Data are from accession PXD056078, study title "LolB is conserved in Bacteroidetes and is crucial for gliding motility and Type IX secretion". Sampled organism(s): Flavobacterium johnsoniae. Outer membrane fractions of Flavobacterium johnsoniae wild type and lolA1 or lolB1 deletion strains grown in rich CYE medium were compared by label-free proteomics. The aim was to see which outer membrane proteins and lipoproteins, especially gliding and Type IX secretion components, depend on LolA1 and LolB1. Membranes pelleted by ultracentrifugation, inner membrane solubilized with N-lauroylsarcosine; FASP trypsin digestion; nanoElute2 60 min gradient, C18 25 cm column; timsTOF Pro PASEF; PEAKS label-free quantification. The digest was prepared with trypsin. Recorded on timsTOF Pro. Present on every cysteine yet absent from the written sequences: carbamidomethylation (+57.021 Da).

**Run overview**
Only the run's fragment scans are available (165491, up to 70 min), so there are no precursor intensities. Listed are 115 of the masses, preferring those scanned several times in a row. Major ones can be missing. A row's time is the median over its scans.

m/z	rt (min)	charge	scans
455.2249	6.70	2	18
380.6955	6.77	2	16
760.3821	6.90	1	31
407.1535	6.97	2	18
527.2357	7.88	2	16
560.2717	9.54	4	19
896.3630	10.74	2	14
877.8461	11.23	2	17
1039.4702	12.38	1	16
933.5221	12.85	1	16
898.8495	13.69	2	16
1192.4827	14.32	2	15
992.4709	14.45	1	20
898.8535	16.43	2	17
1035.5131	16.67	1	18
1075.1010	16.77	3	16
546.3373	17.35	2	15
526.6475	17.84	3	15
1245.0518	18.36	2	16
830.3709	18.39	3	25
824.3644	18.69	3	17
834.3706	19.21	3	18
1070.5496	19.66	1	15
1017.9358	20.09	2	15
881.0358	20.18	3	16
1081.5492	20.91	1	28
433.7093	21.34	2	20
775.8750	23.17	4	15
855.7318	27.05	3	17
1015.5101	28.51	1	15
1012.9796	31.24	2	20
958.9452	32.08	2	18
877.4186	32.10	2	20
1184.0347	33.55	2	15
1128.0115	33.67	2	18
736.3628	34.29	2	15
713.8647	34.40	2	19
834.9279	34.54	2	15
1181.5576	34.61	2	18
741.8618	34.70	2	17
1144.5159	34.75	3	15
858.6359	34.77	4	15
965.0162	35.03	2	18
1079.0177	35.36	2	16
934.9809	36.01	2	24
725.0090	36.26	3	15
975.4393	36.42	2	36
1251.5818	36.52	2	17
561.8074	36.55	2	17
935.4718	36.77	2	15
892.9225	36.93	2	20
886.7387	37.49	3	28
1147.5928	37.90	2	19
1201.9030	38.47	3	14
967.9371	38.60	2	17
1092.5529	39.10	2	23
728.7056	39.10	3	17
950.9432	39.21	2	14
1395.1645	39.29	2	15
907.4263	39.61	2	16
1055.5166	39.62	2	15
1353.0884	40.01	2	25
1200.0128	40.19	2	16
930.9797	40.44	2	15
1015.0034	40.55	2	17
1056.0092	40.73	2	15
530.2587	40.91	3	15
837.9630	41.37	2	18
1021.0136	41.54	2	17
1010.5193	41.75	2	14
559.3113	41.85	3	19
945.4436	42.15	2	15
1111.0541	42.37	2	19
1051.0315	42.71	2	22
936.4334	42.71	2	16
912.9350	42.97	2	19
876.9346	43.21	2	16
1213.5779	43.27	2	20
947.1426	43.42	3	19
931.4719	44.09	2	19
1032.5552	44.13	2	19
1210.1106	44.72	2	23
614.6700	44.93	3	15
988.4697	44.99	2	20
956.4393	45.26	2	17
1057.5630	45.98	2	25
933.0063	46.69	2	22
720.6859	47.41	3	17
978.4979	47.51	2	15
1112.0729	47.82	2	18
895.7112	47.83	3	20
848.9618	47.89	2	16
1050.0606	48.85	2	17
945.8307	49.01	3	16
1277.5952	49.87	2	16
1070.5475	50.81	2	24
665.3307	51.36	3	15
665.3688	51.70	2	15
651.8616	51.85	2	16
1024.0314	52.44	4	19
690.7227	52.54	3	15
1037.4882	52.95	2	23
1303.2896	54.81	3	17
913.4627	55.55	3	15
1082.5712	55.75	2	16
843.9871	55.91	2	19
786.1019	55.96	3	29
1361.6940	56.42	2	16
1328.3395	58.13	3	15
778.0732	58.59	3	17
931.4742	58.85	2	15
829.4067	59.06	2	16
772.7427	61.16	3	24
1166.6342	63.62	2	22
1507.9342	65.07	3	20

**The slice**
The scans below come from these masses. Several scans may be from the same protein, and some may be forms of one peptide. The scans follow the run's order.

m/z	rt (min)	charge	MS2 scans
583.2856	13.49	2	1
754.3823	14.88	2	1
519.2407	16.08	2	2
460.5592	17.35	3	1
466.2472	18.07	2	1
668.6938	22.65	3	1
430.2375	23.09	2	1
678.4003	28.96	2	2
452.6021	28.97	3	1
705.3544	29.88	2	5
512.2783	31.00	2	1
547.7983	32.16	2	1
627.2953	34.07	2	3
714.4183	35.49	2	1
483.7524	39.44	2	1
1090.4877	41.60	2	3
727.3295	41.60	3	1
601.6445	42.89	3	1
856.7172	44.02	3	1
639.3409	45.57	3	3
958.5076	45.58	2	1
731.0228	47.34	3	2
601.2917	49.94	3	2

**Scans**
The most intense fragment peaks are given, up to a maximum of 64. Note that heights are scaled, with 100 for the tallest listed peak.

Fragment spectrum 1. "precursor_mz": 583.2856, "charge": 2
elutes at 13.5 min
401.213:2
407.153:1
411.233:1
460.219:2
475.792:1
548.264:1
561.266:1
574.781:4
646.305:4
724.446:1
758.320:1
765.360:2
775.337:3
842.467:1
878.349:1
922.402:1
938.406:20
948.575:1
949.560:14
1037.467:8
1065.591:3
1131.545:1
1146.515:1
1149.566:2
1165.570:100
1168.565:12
Interpreted peaks: 401.21 (y3 +PER) | 646.31 (y5 +NM) | 775.34 (y6 +E) | 938.41 (y7 +Y) | 1037.47 (y8 +V) | 765.36 (b6) | 758.32 (y6-NH3) | 574.78 (precursor-NH3²⁺) | 1165.57 (precursor) | 407.15 (internal-YEN)
Rank 1: KVYENMPER
Confidence: 99%
Protein: Aconitate hydratase A (Fjoh_1952, A5FII8)

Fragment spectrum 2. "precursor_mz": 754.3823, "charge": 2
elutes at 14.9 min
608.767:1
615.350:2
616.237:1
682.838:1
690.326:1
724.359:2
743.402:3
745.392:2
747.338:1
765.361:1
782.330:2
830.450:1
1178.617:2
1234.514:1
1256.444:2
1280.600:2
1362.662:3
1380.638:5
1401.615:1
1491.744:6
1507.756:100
Compared with scan 1, this peptide measures about 342.19 Da heavier. The peaks in common include that scan's b6. Shifted by that mass: that scan's y3 to 743.40 (y6 here), y7 to 1280.60 (y10 here).
Interpreted peaks: 743.40 (y6) | 1280.60 (y10) | 690.33 (y11²⁺ +V) | 765.36 (b6) | 1362.66 (y11-NH3) | 747.34 (b6-H2O) | 1507.76 (precursor)
Rank 1: KVYENMPERVDK
Confidence: 90%
Protein: Aconitate hydratase A (Fjoh_1952, A5FII8)

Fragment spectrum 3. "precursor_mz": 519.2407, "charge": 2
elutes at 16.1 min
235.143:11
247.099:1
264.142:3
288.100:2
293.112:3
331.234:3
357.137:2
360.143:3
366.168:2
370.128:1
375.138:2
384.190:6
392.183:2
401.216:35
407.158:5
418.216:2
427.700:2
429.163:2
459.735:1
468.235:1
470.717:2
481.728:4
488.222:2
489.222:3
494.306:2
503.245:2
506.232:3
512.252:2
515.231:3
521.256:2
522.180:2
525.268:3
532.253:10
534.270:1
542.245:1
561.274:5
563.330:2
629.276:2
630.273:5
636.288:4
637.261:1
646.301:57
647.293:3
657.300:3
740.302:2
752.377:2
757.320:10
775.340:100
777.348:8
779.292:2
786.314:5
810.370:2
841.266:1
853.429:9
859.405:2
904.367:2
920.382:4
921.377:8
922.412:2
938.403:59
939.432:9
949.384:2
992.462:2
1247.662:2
Against scan 1, the neutral mass is about 128.09 Da lighter. Shared peaks include that scan's y3, y5, y6 and y7. Moved by the same mass: scan 1's b6 to 637.26 (b5 here).
Interpreted peaks: 401.22 (y3 +PER) | 532.25 (y4 +M) | 646.30 (y5 +N) | 775.34 (y6 +E) | 938.40 (y7 +Y) | 392.18 (b3 +VYE) | 506.23 (b4 +N) | 637.26 (b5 +M) | 384.19 (y3-NH3) | 515.23 (y4-NH3) | 629.28 (y5-NH3) | 757.32 (y6-H2O) | 920.38 (y7-H2O) | 921.38 (y7-NH3) | 488.22 (b4-H2O) | 235.14 (a2) | 293.11 (internal-YE) | 407.16 (internal-YEN)
Rank 1: VYENMPER
Confidence: 99%
Protein: Aconitate hydratase A (Fjoh_1952, A5FII8)

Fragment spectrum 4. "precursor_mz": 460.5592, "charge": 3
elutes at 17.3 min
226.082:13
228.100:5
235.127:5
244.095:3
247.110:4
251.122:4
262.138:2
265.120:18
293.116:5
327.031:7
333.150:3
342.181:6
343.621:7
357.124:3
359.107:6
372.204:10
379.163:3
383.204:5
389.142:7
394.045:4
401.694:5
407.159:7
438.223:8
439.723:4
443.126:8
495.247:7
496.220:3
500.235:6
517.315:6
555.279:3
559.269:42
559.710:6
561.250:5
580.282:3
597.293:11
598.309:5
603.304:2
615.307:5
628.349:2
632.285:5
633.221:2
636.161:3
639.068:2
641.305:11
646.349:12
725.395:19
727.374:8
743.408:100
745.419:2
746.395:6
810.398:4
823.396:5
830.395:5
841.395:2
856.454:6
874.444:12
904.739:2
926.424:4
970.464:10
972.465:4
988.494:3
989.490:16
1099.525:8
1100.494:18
Compared with scan 3, the neutral mass is about 342.19 Da heavier. Shifted by that mass: scan 3's y3 to 743.41 (y6 here), y4 to 874.44 (y7 here), y5 to 988.49 (y8 here).
Interpreted peaks: 262.14 (y2 +DK) | 517.32 (y4 +RV) | 646.35 (y5 +E) | 743.41 (y6 +P) | 372.20 (y6²⁺) | 874.44 (y7 +M) | 988.49 (y8 +N) | 559.27 (y9²⁺ +E) | 628.35 (y5-H2O) | 725.40 (y6-H2O) | 970.46 (y8-H2O) | 1099.53 (y9-H2O) | 1100.49 (y9-NH3) | 632.29 (y10-NH3²⁺) | 226.08 (internal-EN-H2O) | 244.10 (internal-EN) | 383.20 (internal-PER) | 389.14 (internal-YEN-H2O) | 407.16 (internal-YEN)
Rank 1: VYENMPERVDK
Confidence: 99%
Protein: Aconitate hydratase A (Fjoh_1952, A5FII8)

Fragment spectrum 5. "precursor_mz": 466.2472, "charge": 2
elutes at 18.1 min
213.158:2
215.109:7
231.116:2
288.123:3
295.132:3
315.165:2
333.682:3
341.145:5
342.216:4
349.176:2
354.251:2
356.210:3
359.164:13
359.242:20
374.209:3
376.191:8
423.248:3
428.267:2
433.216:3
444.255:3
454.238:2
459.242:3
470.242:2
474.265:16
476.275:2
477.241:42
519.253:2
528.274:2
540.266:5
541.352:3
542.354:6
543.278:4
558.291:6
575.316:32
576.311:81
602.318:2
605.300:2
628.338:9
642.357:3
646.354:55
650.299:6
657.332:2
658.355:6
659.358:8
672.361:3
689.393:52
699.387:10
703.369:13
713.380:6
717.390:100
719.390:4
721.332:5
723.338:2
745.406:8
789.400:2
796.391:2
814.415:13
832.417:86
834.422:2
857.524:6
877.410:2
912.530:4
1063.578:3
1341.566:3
Interpreted peaks: 359.24 (y3 +LAR) | 474.27 (y4 +D) | 575.32 (y5 +T) | 646.35 (y6 +A) | 717.39 (y7 +A) | 832.42 (y8 +D) | 342.22 (y3-NH3) | 558.29 (y5-NH3) | 628.34 (y6-H2O) | 315.17 (y6-NH3²⁺)
Rank 1: VDAATDLAR
Confidence: 99%
Protein: Aconitate hydratase A (Fjoh_1952, A5FII8)

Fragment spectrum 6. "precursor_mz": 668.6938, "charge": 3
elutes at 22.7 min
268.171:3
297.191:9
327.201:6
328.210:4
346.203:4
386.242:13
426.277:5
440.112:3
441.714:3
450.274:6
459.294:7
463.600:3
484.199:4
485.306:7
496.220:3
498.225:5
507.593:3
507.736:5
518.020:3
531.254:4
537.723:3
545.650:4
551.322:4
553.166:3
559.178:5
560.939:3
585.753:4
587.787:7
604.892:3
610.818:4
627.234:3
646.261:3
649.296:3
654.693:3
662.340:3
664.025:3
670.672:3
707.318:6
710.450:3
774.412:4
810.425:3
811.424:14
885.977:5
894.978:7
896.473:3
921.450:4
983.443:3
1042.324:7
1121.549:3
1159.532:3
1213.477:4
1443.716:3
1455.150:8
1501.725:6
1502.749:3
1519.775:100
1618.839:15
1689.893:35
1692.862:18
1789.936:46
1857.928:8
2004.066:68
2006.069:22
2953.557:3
Interpreted peaks: 346.20 (y3 +QAK) | 459.29 (y4 +I) | 1121.55 (y9) | 610.82 (y10²⁺ +V) | 1519.78 (y13 +PTT) | 1618.84 (y14 +V) | 1689.89 (y15 +A) | 894.98 (y16²⁺ +V) | 386.24 (b4) | 485.31 (b5 +V) | 1502.75 (y13-NH3) | 885.98 (y16-H2O²⁺) | 297.19 (b3-H2O) | 2004.07 (precursor)
Rank 1: SKVAVPTTVHCDHLIQAK
Confidence: 99%
Protein: Aconitate hydratase A (Fjoh_1952, A5FII8)

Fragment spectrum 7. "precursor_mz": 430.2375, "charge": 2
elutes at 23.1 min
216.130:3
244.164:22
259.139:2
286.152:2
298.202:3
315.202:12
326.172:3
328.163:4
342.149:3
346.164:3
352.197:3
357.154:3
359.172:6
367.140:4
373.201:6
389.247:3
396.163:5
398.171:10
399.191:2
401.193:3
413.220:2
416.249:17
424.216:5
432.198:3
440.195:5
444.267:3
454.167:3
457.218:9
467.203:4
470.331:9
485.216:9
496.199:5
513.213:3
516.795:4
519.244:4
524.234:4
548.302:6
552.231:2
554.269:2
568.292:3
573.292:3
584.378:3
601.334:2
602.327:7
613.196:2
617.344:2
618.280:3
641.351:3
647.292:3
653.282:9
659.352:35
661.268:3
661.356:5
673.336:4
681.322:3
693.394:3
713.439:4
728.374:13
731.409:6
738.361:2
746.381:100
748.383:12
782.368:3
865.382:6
Interpreted peaks: 244.16 (y2 +PK) | 315.20 (y3 +A) | 416.25 (y4 +T) | 602.33 (y5 +W) | 659.35 (y6 +G) | 746.38 (y7 +S) | 728.37 (y7-H2O) | 359.17 (internal-WTA)
Rank 1: LSGWTAPK
Confidence: 99%
Protein: Aconitate hydratase A (Fjoh_1952, A5FII8)

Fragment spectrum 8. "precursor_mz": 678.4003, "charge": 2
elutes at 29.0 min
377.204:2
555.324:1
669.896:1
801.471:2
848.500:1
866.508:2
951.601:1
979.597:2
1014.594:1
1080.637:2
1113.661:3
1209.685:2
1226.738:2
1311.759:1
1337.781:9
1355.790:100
Interpreted peaks: 377.20 (y3 +TEK) | 801.47 (y7) | 1014.59 (y9 +GR) | 1113.66 (y10 +V) | 1226.74 (y11 +L) | 555.32 (b5) | 866.51 (b8 +PLT) | 979.60 (b9 +L) | 1080.64 (b10 +T) | 1209.69 (b11 +E) | 848.50 (b8-H2O) | 951.60 (a9) | 1355.79 (precursor)
Rank 1: ELVGRPLTLTEK
Confidence: 50%
Competing matches: EIVGRPLTLTEK (50%)
Mass alone cannot separate the I and L versions.
Protein: Aconitate hydratase A (Fjoh_1952, A5FII8)

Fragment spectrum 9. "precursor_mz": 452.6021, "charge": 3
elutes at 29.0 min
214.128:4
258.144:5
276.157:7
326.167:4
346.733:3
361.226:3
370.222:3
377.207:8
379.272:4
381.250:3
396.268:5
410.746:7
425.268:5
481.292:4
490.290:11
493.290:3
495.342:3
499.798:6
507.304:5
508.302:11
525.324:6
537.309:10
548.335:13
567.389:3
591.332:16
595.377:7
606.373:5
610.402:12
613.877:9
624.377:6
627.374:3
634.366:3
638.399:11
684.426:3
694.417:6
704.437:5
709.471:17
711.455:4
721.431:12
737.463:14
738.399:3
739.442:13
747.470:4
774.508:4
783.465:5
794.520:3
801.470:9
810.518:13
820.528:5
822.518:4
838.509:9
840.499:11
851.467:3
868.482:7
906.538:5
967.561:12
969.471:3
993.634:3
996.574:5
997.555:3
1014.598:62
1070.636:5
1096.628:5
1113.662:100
Interpreted peaks: 276.16 (y2 +EK) | 377.21 (y3 +T) | 490.29 (y4 +L) | 591.33 (y5 +T) | 801.47 (y7 +PL) | 1014.60 (y9 +GR) | 1113.66 (y10 +V) | 613.88 (y11²⁺ +L) | 258.14 (y2-H2O) | 783.47 (y7-H2O) | 996.57 (y9-H2O) | 997.56 (y9-NH3) | 1096.63 (y10-NH3) | 548.34 (y10-H2O²⁺) | 537.31 (b5-H2O) | 634.37 (b6-H2O) | 481.29 (b9-H2O²⁺) | 214.13 (internal-GR)
Rank 1: ELVGRPLTLTEK
Confidence: 50%
Competing matches: EIVGRPLTLTEK (50%)
Mass alone cannot separate the I and L versions.
Protein: Aconitate hydratase A (Fjoh_1952, A5FII8)

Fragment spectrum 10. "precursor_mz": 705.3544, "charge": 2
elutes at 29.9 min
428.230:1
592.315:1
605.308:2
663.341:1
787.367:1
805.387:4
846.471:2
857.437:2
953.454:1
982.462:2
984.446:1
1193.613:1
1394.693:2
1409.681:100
Interpreted peaks: 605.31 (y5) | 982.46 (y8 +YVD) | 428.23 (b4) | 805.39 (b7 +YVD) | 787.37 (b7-H2O) | 1409.68 (precursor)
Rank 1: RGVDYVDFAPDR
Confidence: 60%
Competing matches: other (40%)
Protein: Aconitate hydratase A (Fjoh_1952, A5FII8), if the peptide is right

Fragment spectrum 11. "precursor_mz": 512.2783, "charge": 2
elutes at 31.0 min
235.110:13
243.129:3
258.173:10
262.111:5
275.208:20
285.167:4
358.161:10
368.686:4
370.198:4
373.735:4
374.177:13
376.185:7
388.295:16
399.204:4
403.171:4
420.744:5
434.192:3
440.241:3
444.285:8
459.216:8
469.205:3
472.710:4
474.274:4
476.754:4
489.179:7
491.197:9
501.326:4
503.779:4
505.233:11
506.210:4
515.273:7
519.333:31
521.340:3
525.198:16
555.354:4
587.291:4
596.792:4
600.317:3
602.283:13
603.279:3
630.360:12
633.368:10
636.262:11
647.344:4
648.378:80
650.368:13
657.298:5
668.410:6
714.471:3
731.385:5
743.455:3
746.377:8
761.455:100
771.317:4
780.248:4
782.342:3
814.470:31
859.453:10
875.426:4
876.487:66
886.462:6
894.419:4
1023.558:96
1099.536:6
Interpreted peaks: 275.21 (y2 +KK) | 388.30 (y3 +I) | 519.33 (y4 +M) | 648.38 (y5 +E) | 761.46 (y6 +I) | 876.49 (y7 +D) | 376.19 (b3 +FDI) | 505.23 (b4 +E) | 636.26 (b5 +M) | 501.33 (y4-H2O) | 630.36 (y5-H2O) | 743.46 (y6-H2O) | 859.45 (b7-H2O) | 235.11 (a2) | 1023.56 (precursor) | 358.16 (internal-DIE) | 374.18 (internal-IEM)
Rank 1: FDIEMIKK
Confidence: 99%
Protein: Aconitate hydratase A (Fjoh_1952, A5FII8)

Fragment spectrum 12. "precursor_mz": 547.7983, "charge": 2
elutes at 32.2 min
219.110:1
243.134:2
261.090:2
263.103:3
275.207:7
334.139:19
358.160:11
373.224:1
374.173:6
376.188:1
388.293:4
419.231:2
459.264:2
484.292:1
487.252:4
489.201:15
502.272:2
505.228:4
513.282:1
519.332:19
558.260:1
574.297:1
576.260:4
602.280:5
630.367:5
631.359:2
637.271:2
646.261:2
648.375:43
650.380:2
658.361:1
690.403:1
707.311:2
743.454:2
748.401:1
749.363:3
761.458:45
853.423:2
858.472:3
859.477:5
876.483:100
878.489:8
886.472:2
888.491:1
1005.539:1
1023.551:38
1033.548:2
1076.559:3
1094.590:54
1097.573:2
Compared with scan 11, this peptide measures about 71.04 Da heavier. The peaks in common include scan 11's y2, y3, y4, y5, y6 and y7. Shifted by that mass: scan 11's b4 to 576.26 (b5 here), b5 to 707.31 (b6 here).
Interpreted peaks: 275.21 (y2 +KK) | 388.29 (y3 +I) | 519.33 (y4 +M) | 648.38 (y5 +E) | 761.46 (y6 +I) | 876.48 (y7 +D) | 1023.55 (y8 +F) | 219.11 (b2 +AF) | 334.14 (b3 +D) | 576.26 (b5 +IE) | 707.31 (b6 +M) | 630.37 (y5-H2O) | 743.45 (y6-H2O) | 858.47 (y7-H2O) | 1005.54 (y8-H2O) | 558.26 (b5-H2O) | 1094.59 (precursor) | 243.13 (internal-IE) | 261.09 (internal-EM) | 263.10 (internal-FD) | 358.16 (internal-DIE) | 373.22 (internal-MIK) | 374.17 (internal-IEM) | 376.19 (internal-FDI) | 489.20 (internal-DIEM) | 502.27 (internal-EMIK) | 505.23 (internal-FDIE)
Rank 1: AFDIEMIKK
Confidence: 99%
Protein: Aconitate hydratase A (Fjoh_1952, A5FII8)

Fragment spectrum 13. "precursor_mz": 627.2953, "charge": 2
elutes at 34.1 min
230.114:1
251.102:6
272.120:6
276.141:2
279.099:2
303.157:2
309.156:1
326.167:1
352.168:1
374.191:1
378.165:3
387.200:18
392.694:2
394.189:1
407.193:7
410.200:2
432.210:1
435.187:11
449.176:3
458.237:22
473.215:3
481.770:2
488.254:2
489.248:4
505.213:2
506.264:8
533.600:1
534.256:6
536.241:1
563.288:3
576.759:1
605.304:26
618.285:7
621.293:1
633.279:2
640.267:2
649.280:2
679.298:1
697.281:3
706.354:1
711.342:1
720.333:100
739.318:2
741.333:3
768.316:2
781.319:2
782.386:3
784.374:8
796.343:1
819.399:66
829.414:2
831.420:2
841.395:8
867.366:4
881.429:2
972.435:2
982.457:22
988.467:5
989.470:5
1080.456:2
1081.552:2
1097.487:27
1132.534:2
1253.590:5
Interpreted peaks: 387.20 (y3 +PDR) | 458.24 (y4 +A) | 605.30 (y5 +F) | 303.16 (y5²⁺) | 720.33 (y6 +D) | 819.40 (y7 +V) | 410.20 (y7²⁺) | 982.46 (y8 +Y) | 1097.49 (y9 +D) | 272.12 (b3 +GVD) | 435.19 (b4 +Y) | 534.26 (b5 +V) | 649.28 (b6 +D) | 796.34 (b7 +F) | 1080.46 (y9-NH3) | 407.19 (a4) | 506.26 (a5) | 618.29 (precursor-H2O²⁺) | 251.10 (internal-DY-CO) | 279.10 (internal-DY) | 378.17 (internal-VDY)
Rank 1: GVDYVDFAPDR
Confidence: 99%
Protein: Aconitate hydratase A (Fjoh_1952, A5FII8)

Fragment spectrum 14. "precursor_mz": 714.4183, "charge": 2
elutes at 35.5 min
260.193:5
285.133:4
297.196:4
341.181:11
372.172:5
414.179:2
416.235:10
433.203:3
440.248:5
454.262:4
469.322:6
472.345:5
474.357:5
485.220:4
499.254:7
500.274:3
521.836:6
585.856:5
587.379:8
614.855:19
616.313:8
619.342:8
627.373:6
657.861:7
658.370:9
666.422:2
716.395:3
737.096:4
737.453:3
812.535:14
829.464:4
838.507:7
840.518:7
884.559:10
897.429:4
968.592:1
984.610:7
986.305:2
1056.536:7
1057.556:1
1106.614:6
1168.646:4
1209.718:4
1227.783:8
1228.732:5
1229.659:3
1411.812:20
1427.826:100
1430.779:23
Interpreted peaks: 260.19 (y2 +LK) | 472.35 (y4 +VI) | 587.38 (y5 +D) | 812.54 (y7 +PK) | 984.61 (y9 +TA) | 585.86 (y10²⁺ +W) | 616.31 (b6) | 1168.65 (b11) | 1209.72 (y11-H2O) | 1427.83 (precursor)
Rank 1: LSGWTAPKDVILK
Confidence: 90%
Protein: Aconitate hydratase A (Fjoh_1952, A5FII8)

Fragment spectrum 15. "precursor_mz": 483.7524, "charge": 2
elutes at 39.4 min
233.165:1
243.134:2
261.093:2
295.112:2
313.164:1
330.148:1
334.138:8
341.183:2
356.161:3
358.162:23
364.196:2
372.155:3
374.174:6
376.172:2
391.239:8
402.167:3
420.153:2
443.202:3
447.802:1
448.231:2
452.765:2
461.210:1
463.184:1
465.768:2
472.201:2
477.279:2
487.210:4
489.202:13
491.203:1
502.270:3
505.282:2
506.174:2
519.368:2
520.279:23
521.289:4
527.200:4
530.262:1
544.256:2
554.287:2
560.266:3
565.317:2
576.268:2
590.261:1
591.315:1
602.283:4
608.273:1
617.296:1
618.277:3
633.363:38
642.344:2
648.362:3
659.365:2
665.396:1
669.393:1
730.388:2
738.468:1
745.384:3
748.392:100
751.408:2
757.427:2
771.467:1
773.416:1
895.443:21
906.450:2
Compared with scan 12, this peptide measures about 128.09 Da lighter. The peaks in common include scan 12's b3 and b5. Moved by the same mass: that scan's y4 to 391.24 (y3 here), y5 to 520.28 (y4 here), y6 to 633.36 (y5 here), y7 to 748.39 (y6 here), y8 to 895.44 (y7 here).
Interpreted peaks: 391.24 (y3 +MIK) | 520.28 (y4 +E) | 633.36 (y5 +I) | 748.39 (y6 +D) | 895.44 (y7 +F) | 448.23 (y7²⁺) | 334.14 (b3 +AFD) | 576.27 (b5 +IE) | 502.27 (y4-H2O) | 730.39 (y6-H2O) | 243.13 (internal-IE) | 356.16 (internal-IEM-H2O) | 358.16 (internal-DIE) | 374.17 (internal-IEM) | 489.20 (internal-DIEM)
Rank 1: AFDIEMIK
Confidence: 99%
Protein: Aconitate hydratase A (Fjoh_1952, A5FII8)

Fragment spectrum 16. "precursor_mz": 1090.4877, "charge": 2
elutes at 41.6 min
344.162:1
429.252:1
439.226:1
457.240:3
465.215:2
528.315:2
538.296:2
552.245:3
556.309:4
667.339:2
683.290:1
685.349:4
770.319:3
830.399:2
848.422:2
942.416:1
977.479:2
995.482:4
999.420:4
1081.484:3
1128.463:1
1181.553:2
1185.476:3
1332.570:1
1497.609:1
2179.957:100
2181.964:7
Interpreted peaks: 465.22 (y4) | 552.25 (y5 +S) | 683.29 (y6 +M) | 770.32 (y7 +S) | 942.42 (y9 +AT) | 999.42 (y10 +G) | 1128.46 (y11 +E) | 1185.48 (y12 +G) | 1332.57 (y13 +F) | 344.16 (b5) | 457.24 (b6 +I) | 556.31 (b7 +V) | 685.35 (b8 +E) | 848.42 (b9 +Y) | 995.48 (b10 +F) | 1181.55 (b12 +GE) | 439.23 (b6-H2O) | 538.30 (b7-H2O) | 667.34 (b8-H2O) | 830.40 (b9-H2O) | 977.48 (b10-H2O) | 528.32 (a7) | 1081.48 (precursor-H2O²⁺) | 2179.96 (precursor)
Rank 1: GGTGAIVEYFGEGATSMSCTGK
Confidence: 99%
Protein: Aconitate hydratase A (Fjoh_1952, A5FII8)

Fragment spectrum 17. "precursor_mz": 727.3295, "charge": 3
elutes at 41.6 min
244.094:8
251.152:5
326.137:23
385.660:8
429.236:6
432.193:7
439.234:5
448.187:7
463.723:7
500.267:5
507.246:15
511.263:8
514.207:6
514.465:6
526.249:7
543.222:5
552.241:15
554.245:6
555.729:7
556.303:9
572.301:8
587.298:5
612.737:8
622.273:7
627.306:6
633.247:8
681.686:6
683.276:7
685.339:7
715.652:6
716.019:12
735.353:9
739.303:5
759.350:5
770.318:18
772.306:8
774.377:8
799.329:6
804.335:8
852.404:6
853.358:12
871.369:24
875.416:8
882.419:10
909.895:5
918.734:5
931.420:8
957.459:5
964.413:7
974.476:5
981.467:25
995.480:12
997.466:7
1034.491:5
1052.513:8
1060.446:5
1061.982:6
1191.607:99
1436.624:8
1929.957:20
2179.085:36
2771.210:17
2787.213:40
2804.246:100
Same neutral mass as scan 16, at another charge and at about the same time. Recurring here: that scan's b7, b8, b10, y5, y6 and y7.
Interpreted peaks: 552.24 (y5) | 683.28 (y6 +M) | 770.32 (y7 +S) | 385.66 (y7²⁺) | 871.37 (y8 +T) | 1061.98 (y21²⁺) | 556.30 (b7) | 685.34 (b8 +E) | 995.48 (b10 +YF) | 1052.51 (b11 +G) | 448.19 (y4-NH3) | 853.36 (y8-H2O) | 555.73 (y11-H2O²⁺) | 739.30 (y14-H2O²⁺) | 804.34 (y15-NH3²⁺) | 909.90 (y17-H2O²⁺) | 439.23 (b6-H2O) | 1034.49 (b11-H2O) | 244.09 (internal-GEG)
Rank 1: GGTGAIVEYFGEGATSMSCTGK
Confidence: 90%
Protein: Aconitate hydratase A (Fjoh_1952, A5FII8)

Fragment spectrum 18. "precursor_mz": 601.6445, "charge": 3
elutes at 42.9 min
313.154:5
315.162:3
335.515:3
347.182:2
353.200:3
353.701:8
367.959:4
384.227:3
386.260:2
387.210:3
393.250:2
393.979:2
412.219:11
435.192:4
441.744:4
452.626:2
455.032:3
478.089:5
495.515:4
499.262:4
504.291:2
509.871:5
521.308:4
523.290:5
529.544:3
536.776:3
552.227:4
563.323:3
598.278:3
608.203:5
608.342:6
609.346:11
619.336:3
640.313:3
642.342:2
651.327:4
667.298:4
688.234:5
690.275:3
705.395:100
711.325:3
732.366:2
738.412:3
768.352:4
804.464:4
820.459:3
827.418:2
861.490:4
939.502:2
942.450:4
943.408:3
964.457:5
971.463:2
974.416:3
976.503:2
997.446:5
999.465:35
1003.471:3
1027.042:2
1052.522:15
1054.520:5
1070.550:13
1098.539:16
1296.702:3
Interpreted peaks: 393.25 (y3 +VFK) | 521.31 (y4 +Q) | 608.34 (y5 +S) | 705.40 (y6 +P) | 353.20 (y6²⁺) | 804.46 (y7 +V) | 861.49 (y8 +G) | 976.50 (y9 +D) | 827.42 (b6) | 942.45 (b7 +D) | 999.47 (b8 +G) | 1098.54 (b9 +V) | 1070.55 (a9) | 412.22 (internal-VPSQ)
Rank 1: LYNHLWDGVPSQVFK
Confidence: 99%
Protein: Aconitate hydratase A (Fjoh_1952, A5FII8)

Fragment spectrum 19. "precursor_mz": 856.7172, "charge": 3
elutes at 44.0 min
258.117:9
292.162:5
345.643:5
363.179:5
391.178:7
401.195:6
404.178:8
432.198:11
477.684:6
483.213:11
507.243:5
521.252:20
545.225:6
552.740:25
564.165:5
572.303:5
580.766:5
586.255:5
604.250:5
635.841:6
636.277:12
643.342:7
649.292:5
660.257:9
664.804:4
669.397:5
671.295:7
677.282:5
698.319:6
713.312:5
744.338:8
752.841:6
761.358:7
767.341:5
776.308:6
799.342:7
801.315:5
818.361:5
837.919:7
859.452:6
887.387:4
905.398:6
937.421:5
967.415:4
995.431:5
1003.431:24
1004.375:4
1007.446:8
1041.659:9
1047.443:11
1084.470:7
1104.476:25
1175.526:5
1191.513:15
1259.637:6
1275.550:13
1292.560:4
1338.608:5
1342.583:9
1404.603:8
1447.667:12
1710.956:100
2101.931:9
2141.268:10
Interpreted peaks: 363.18 (y3 +MGR) | 521.25 (y5 +AS) | 636.28 (y6 +D) | 799.34 (y7 +Y) | 1003.43 (y9 +FG) | 552.74 (y10²⁺ +T) | 1191.51 (y11 +S) | 1292.56 (y12 +T) | 432.20 (b4) | 677.28 (b6 +NM) | 1047.44 (b10) | 1104.48 (b11 +G) | 1175.53 (b12 +A) | 1275.55 (y12-NH3) | 937.42 (y19-H2O²⁺) | 660.26 (b6-NH3)
Rank 1: GTICNMGAEIGATTSTFGYDASMGR
Confidence: 99%
Protein: Aconitate hydratase A (Fjoh_1952, A5FII8)

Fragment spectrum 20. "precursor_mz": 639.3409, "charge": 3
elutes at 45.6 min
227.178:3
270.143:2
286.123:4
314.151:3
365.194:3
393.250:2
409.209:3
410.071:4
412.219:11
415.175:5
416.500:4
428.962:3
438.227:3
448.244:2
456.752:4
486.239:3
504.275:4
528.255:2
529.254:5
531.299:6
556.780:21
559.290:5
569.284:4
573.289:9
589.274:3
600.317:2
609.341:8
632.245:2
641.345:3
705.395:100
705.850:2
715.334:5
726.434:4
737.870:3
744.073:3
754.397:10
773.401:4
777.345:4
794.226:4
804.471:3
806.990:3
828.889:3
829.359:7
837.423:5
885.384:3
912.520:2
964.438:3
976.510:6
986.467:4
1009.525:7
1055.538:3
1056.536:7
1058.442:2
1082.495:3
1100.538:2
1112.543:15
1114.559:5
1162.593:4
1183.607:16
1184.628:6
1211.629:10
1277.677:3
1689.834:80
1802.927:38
Compared with scan 18, this peptide measures about 113.09 Da heavier. Recurring here: that scan's y3, y6, y7 and y9. Shifted by that mass: that scan's b7 to 1055.54 (b8 here), b8 to 1112.54 (b9 here), b9 to 1211.63 (b10 here).
Interpreted peaks: 393.25 (y3 +VFK) | 705.40 (y6 +PSQ) | 804.47 (y7 +V) | 976.51 (y9 +DG) | 1162.59 (y10 +W) | 1689.83 (y14) | 1802.93 (y15 +L) | 227.18 (b2 +IL) | 504.28 (b4 +YN) | 641.35 (b5 +H) | 1055.54 (b8 +LWD) | 1112.54 (b9 +G) | 556.78 (b9²⁺) | 1211.63 (b10 +V) | 573.29 (y10-NH3²⁺) | 365.19 (internal-NHL) | 412.22 (internal-VPSQ) | 415.18 (internal-YNH) | 528.26 (internal-LYNH) | 559.29 (internal-PSQVF)
Rank 1: ILYNHLWDGVPSQVFK
Confidence: 99%
Protein: Aconitate hydratase A (Fjoh_1952, A5FII8)

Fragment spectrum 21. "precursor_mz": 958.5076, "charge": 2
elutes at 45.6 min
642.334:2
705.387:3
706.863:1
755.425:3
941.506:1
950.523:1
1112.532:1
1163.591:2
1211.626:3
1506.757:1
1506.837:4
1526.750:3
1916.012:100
The same neutral mass as scan 20, in a different charge state and at about the same time. Shared peaks include that scan's b9, b10 and y6.
Interpreted peaks: 705.39 (y6) | 706.86 (y12²⁺) | 1526.75 (y13 +N) | 1112.53 (b9) | 1211.63 (b10 +V) | 1506.76 (b13-NH3)
Rank 1: ILYNHLWDGVPSQVFK
Confidence: 90%
Protein: Aconitate hydratase A (Fjoh_1952, A5FII8)

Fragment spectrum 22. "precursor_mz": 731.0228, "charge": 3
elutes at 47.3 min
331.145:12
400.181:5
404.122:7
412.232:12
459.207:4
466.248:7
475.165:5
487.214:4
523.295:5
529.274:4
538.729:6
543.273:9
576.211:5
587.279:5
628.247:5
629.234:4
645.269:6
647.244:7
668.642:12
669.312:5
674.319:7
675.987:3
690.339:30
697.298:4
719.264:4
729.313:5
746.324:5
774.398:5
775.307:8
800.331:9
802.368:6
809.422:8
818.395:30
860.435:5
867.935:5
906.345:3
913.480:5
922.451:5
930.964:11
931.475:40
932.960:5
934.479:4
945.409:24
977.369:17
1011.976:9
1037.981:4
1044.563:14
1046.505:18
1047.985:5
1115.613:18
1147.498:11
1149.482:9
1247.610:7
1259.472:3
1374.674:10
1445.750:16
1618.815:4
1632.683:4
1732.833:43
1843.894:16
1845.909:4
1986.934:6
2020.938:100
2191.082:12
Interpreted peaks: 412.23 (y4) | 543.27 (y5 +M) | 690.34 (y6 +F) | 818.40 (y7 +Q) | 931.48 (y8 +L) | 466.25 (y8²⁺) | 1044.56 (y9 +L) | 1115.61 (y10 +A) | 1445.75 (y13 +AQM) | 809.42 (y15²⁺ +AT) | 1732.83 (y16 +D) | 930.96 (y17²⁺ +Q) | 2020.94 (y18 +C) | 674.32 (y18³⁺) | 1046.51 (y19²⁺ +A) | 331.15 (b3 +VAC) | 459.21 (b4 +Q) | 645.27 (b6 +DA) | 746.32 (b7 +T) | 945.41 (b9 +AQ) | 1147.50 (b11 +MA) | 1843.89 (y17-NH3) | 922.45 (y17-NH3²⁺) | 1037.98 (y19-NH3²⁺) | 628.25 (b6-NH3) | 800.33 (b8-NH3) | 404.12 (internal-CQD) | 475.17 (internal-ACQD) | 487.21 (internal-FMHA)
Rank 1: VACQDATAQMALLQFMHAGK
Confidence: 99%
Protein: Aconitate hydratase A (Fjoh_1952, A5FII8)

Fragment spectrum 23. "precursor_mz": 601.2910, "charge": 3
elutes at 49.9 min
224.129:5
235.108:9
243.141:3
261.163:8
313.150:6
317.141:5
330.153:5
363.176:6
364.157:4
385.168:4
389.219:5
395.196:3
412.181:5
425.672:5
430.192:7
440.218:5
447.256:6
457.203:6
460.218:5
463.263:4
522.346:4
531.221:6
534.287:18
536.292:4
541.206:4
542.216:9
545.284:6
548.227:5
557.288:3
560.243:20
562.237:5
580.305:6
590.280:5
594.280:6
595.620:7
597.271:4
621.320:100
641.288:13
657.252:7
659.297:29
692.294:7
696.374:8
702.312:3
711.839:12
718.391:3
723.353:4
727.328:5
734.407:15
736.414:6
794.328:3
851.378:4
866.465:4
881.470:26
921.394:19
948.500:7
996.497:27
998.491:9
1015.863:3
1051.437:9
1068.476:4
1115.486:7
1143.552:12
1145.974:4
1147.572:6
Interpreted peaks: 447.26 (y4) | 224.13 (y4²⁺) | 534.29 (y5 +S) | 621.32 (y6 +S) | 734.41 (y7 +L) | 881.47 (y8 +F) | 996.50 (y9 +D) | 1143.55 (y10 +F) | 317.14 (b3 +TQS) | 659.30 (b6 +NEV) | 921.39 (b8 +FD) | 542.22 (b5-H2O) | 641.29 (b6-H2O) | 1051.44 (b9-NH3) | 595.62 (precursor-NH3³⁺) | 430.19 (internal-SNEV)
Rank 1: TQSNEVFDFLSSVSNK
Confidence: 99%
Protein: Aconitate hydratase A (Fjoh_1952, A5FII8)

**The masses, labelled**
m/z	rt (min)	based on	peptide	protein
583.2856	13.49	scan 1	KVYENMPER	Aconitate hydratase A (A5FII8)
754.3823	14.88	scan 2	KVYENMPERVDK	Aconitate hydratase A (A5FII8)
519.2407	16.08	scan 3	VYENMPER	Aconitate hydratase A (A5FII8)
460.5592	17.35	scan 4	VYENMPERVDK	Aconitate hydratase A (A5FII8)
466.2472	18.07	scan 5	VDAATDLAR	Aconitate hydratase A (A5FII8)
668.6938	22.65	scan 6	SKVAVPTTVHCDHLIQAK	Aconitate hydratase A (A5FII8)
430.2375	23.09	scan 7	LSGWTAPK	Aconitate hydratase A (A5FII8)
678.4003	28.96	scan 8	ELVGRPLTLTEK (I or L uncertain)	Aconitate hydratase A (A5FII8)
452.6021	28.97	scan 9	ELVGRPLTLTEK (I or L uncertain)	Aconitate hydratase A (A5FII8)
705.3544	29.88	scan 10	RGVDYVDFAPDR (uncertain)	Aconitate hydratase A (A5FII8), if the peptide is right
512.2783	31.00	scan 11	FDIEMIKK	Aconitate hydratase A (A5FII8)
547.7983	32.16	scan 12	AFDIEMIKK	Aconitate hydratase A (A5FII8)
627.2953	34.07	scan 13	GVDYVDFAPDR	Aconitate hydratase A (A5FII8)
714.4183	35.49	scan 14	LSGWTAPKDVILK	Aconitate hydratase A (A5FII8)
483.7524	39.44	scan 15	AFDIEMIK	Aconitate hydratase A (A5FII8)
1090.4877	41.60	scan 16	GGTGAIVEYFGEGATSMSCTGK	Aconitate hydratase A (A5FII8)
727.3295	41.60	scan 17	GGTGAIVEYFGEGATSMSCTGK	Aconitate hydratase A (A5FII8)
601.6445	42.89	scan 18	LYNHLWDGVPSQVFK	Aconitate hydratase A (A5FII8)
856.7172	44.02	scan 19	GTICNMGAEIGATTSTFGYDASMGR	Aconitate hydratase A (A5FII8)
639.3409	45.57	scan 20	ILYNHLWDGVPSQVFK	Aconitate hydratase A (A5FII8)
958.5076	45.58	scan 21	ILYNHLWDGVPSQVFK	Aconitate hydratase A (A5FII8)
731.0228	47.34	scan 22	VACQDATAQMALLQFMHAGK	Aconitate hydratase A (A5FII8)
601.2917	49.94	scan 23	TQSNEVFDFLSSVSNK	Aconitate hydratase A (A5FII8)

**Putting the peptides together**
- Scans 1, 2, 3, 4, 5, 6, 7, 8, 9, 11, 12, 13, 14, 15, 16, 17, 18, 19, 20, 21, 22 and 23: 19 peptides of Aconitate hydratase A (Fjoh_1952, A5FII8). These scans cover residues 13-32, 35-62, 64-121, 124-139, 217-229 and 238-284 of its 765 residues. Scan 10 may belong here too.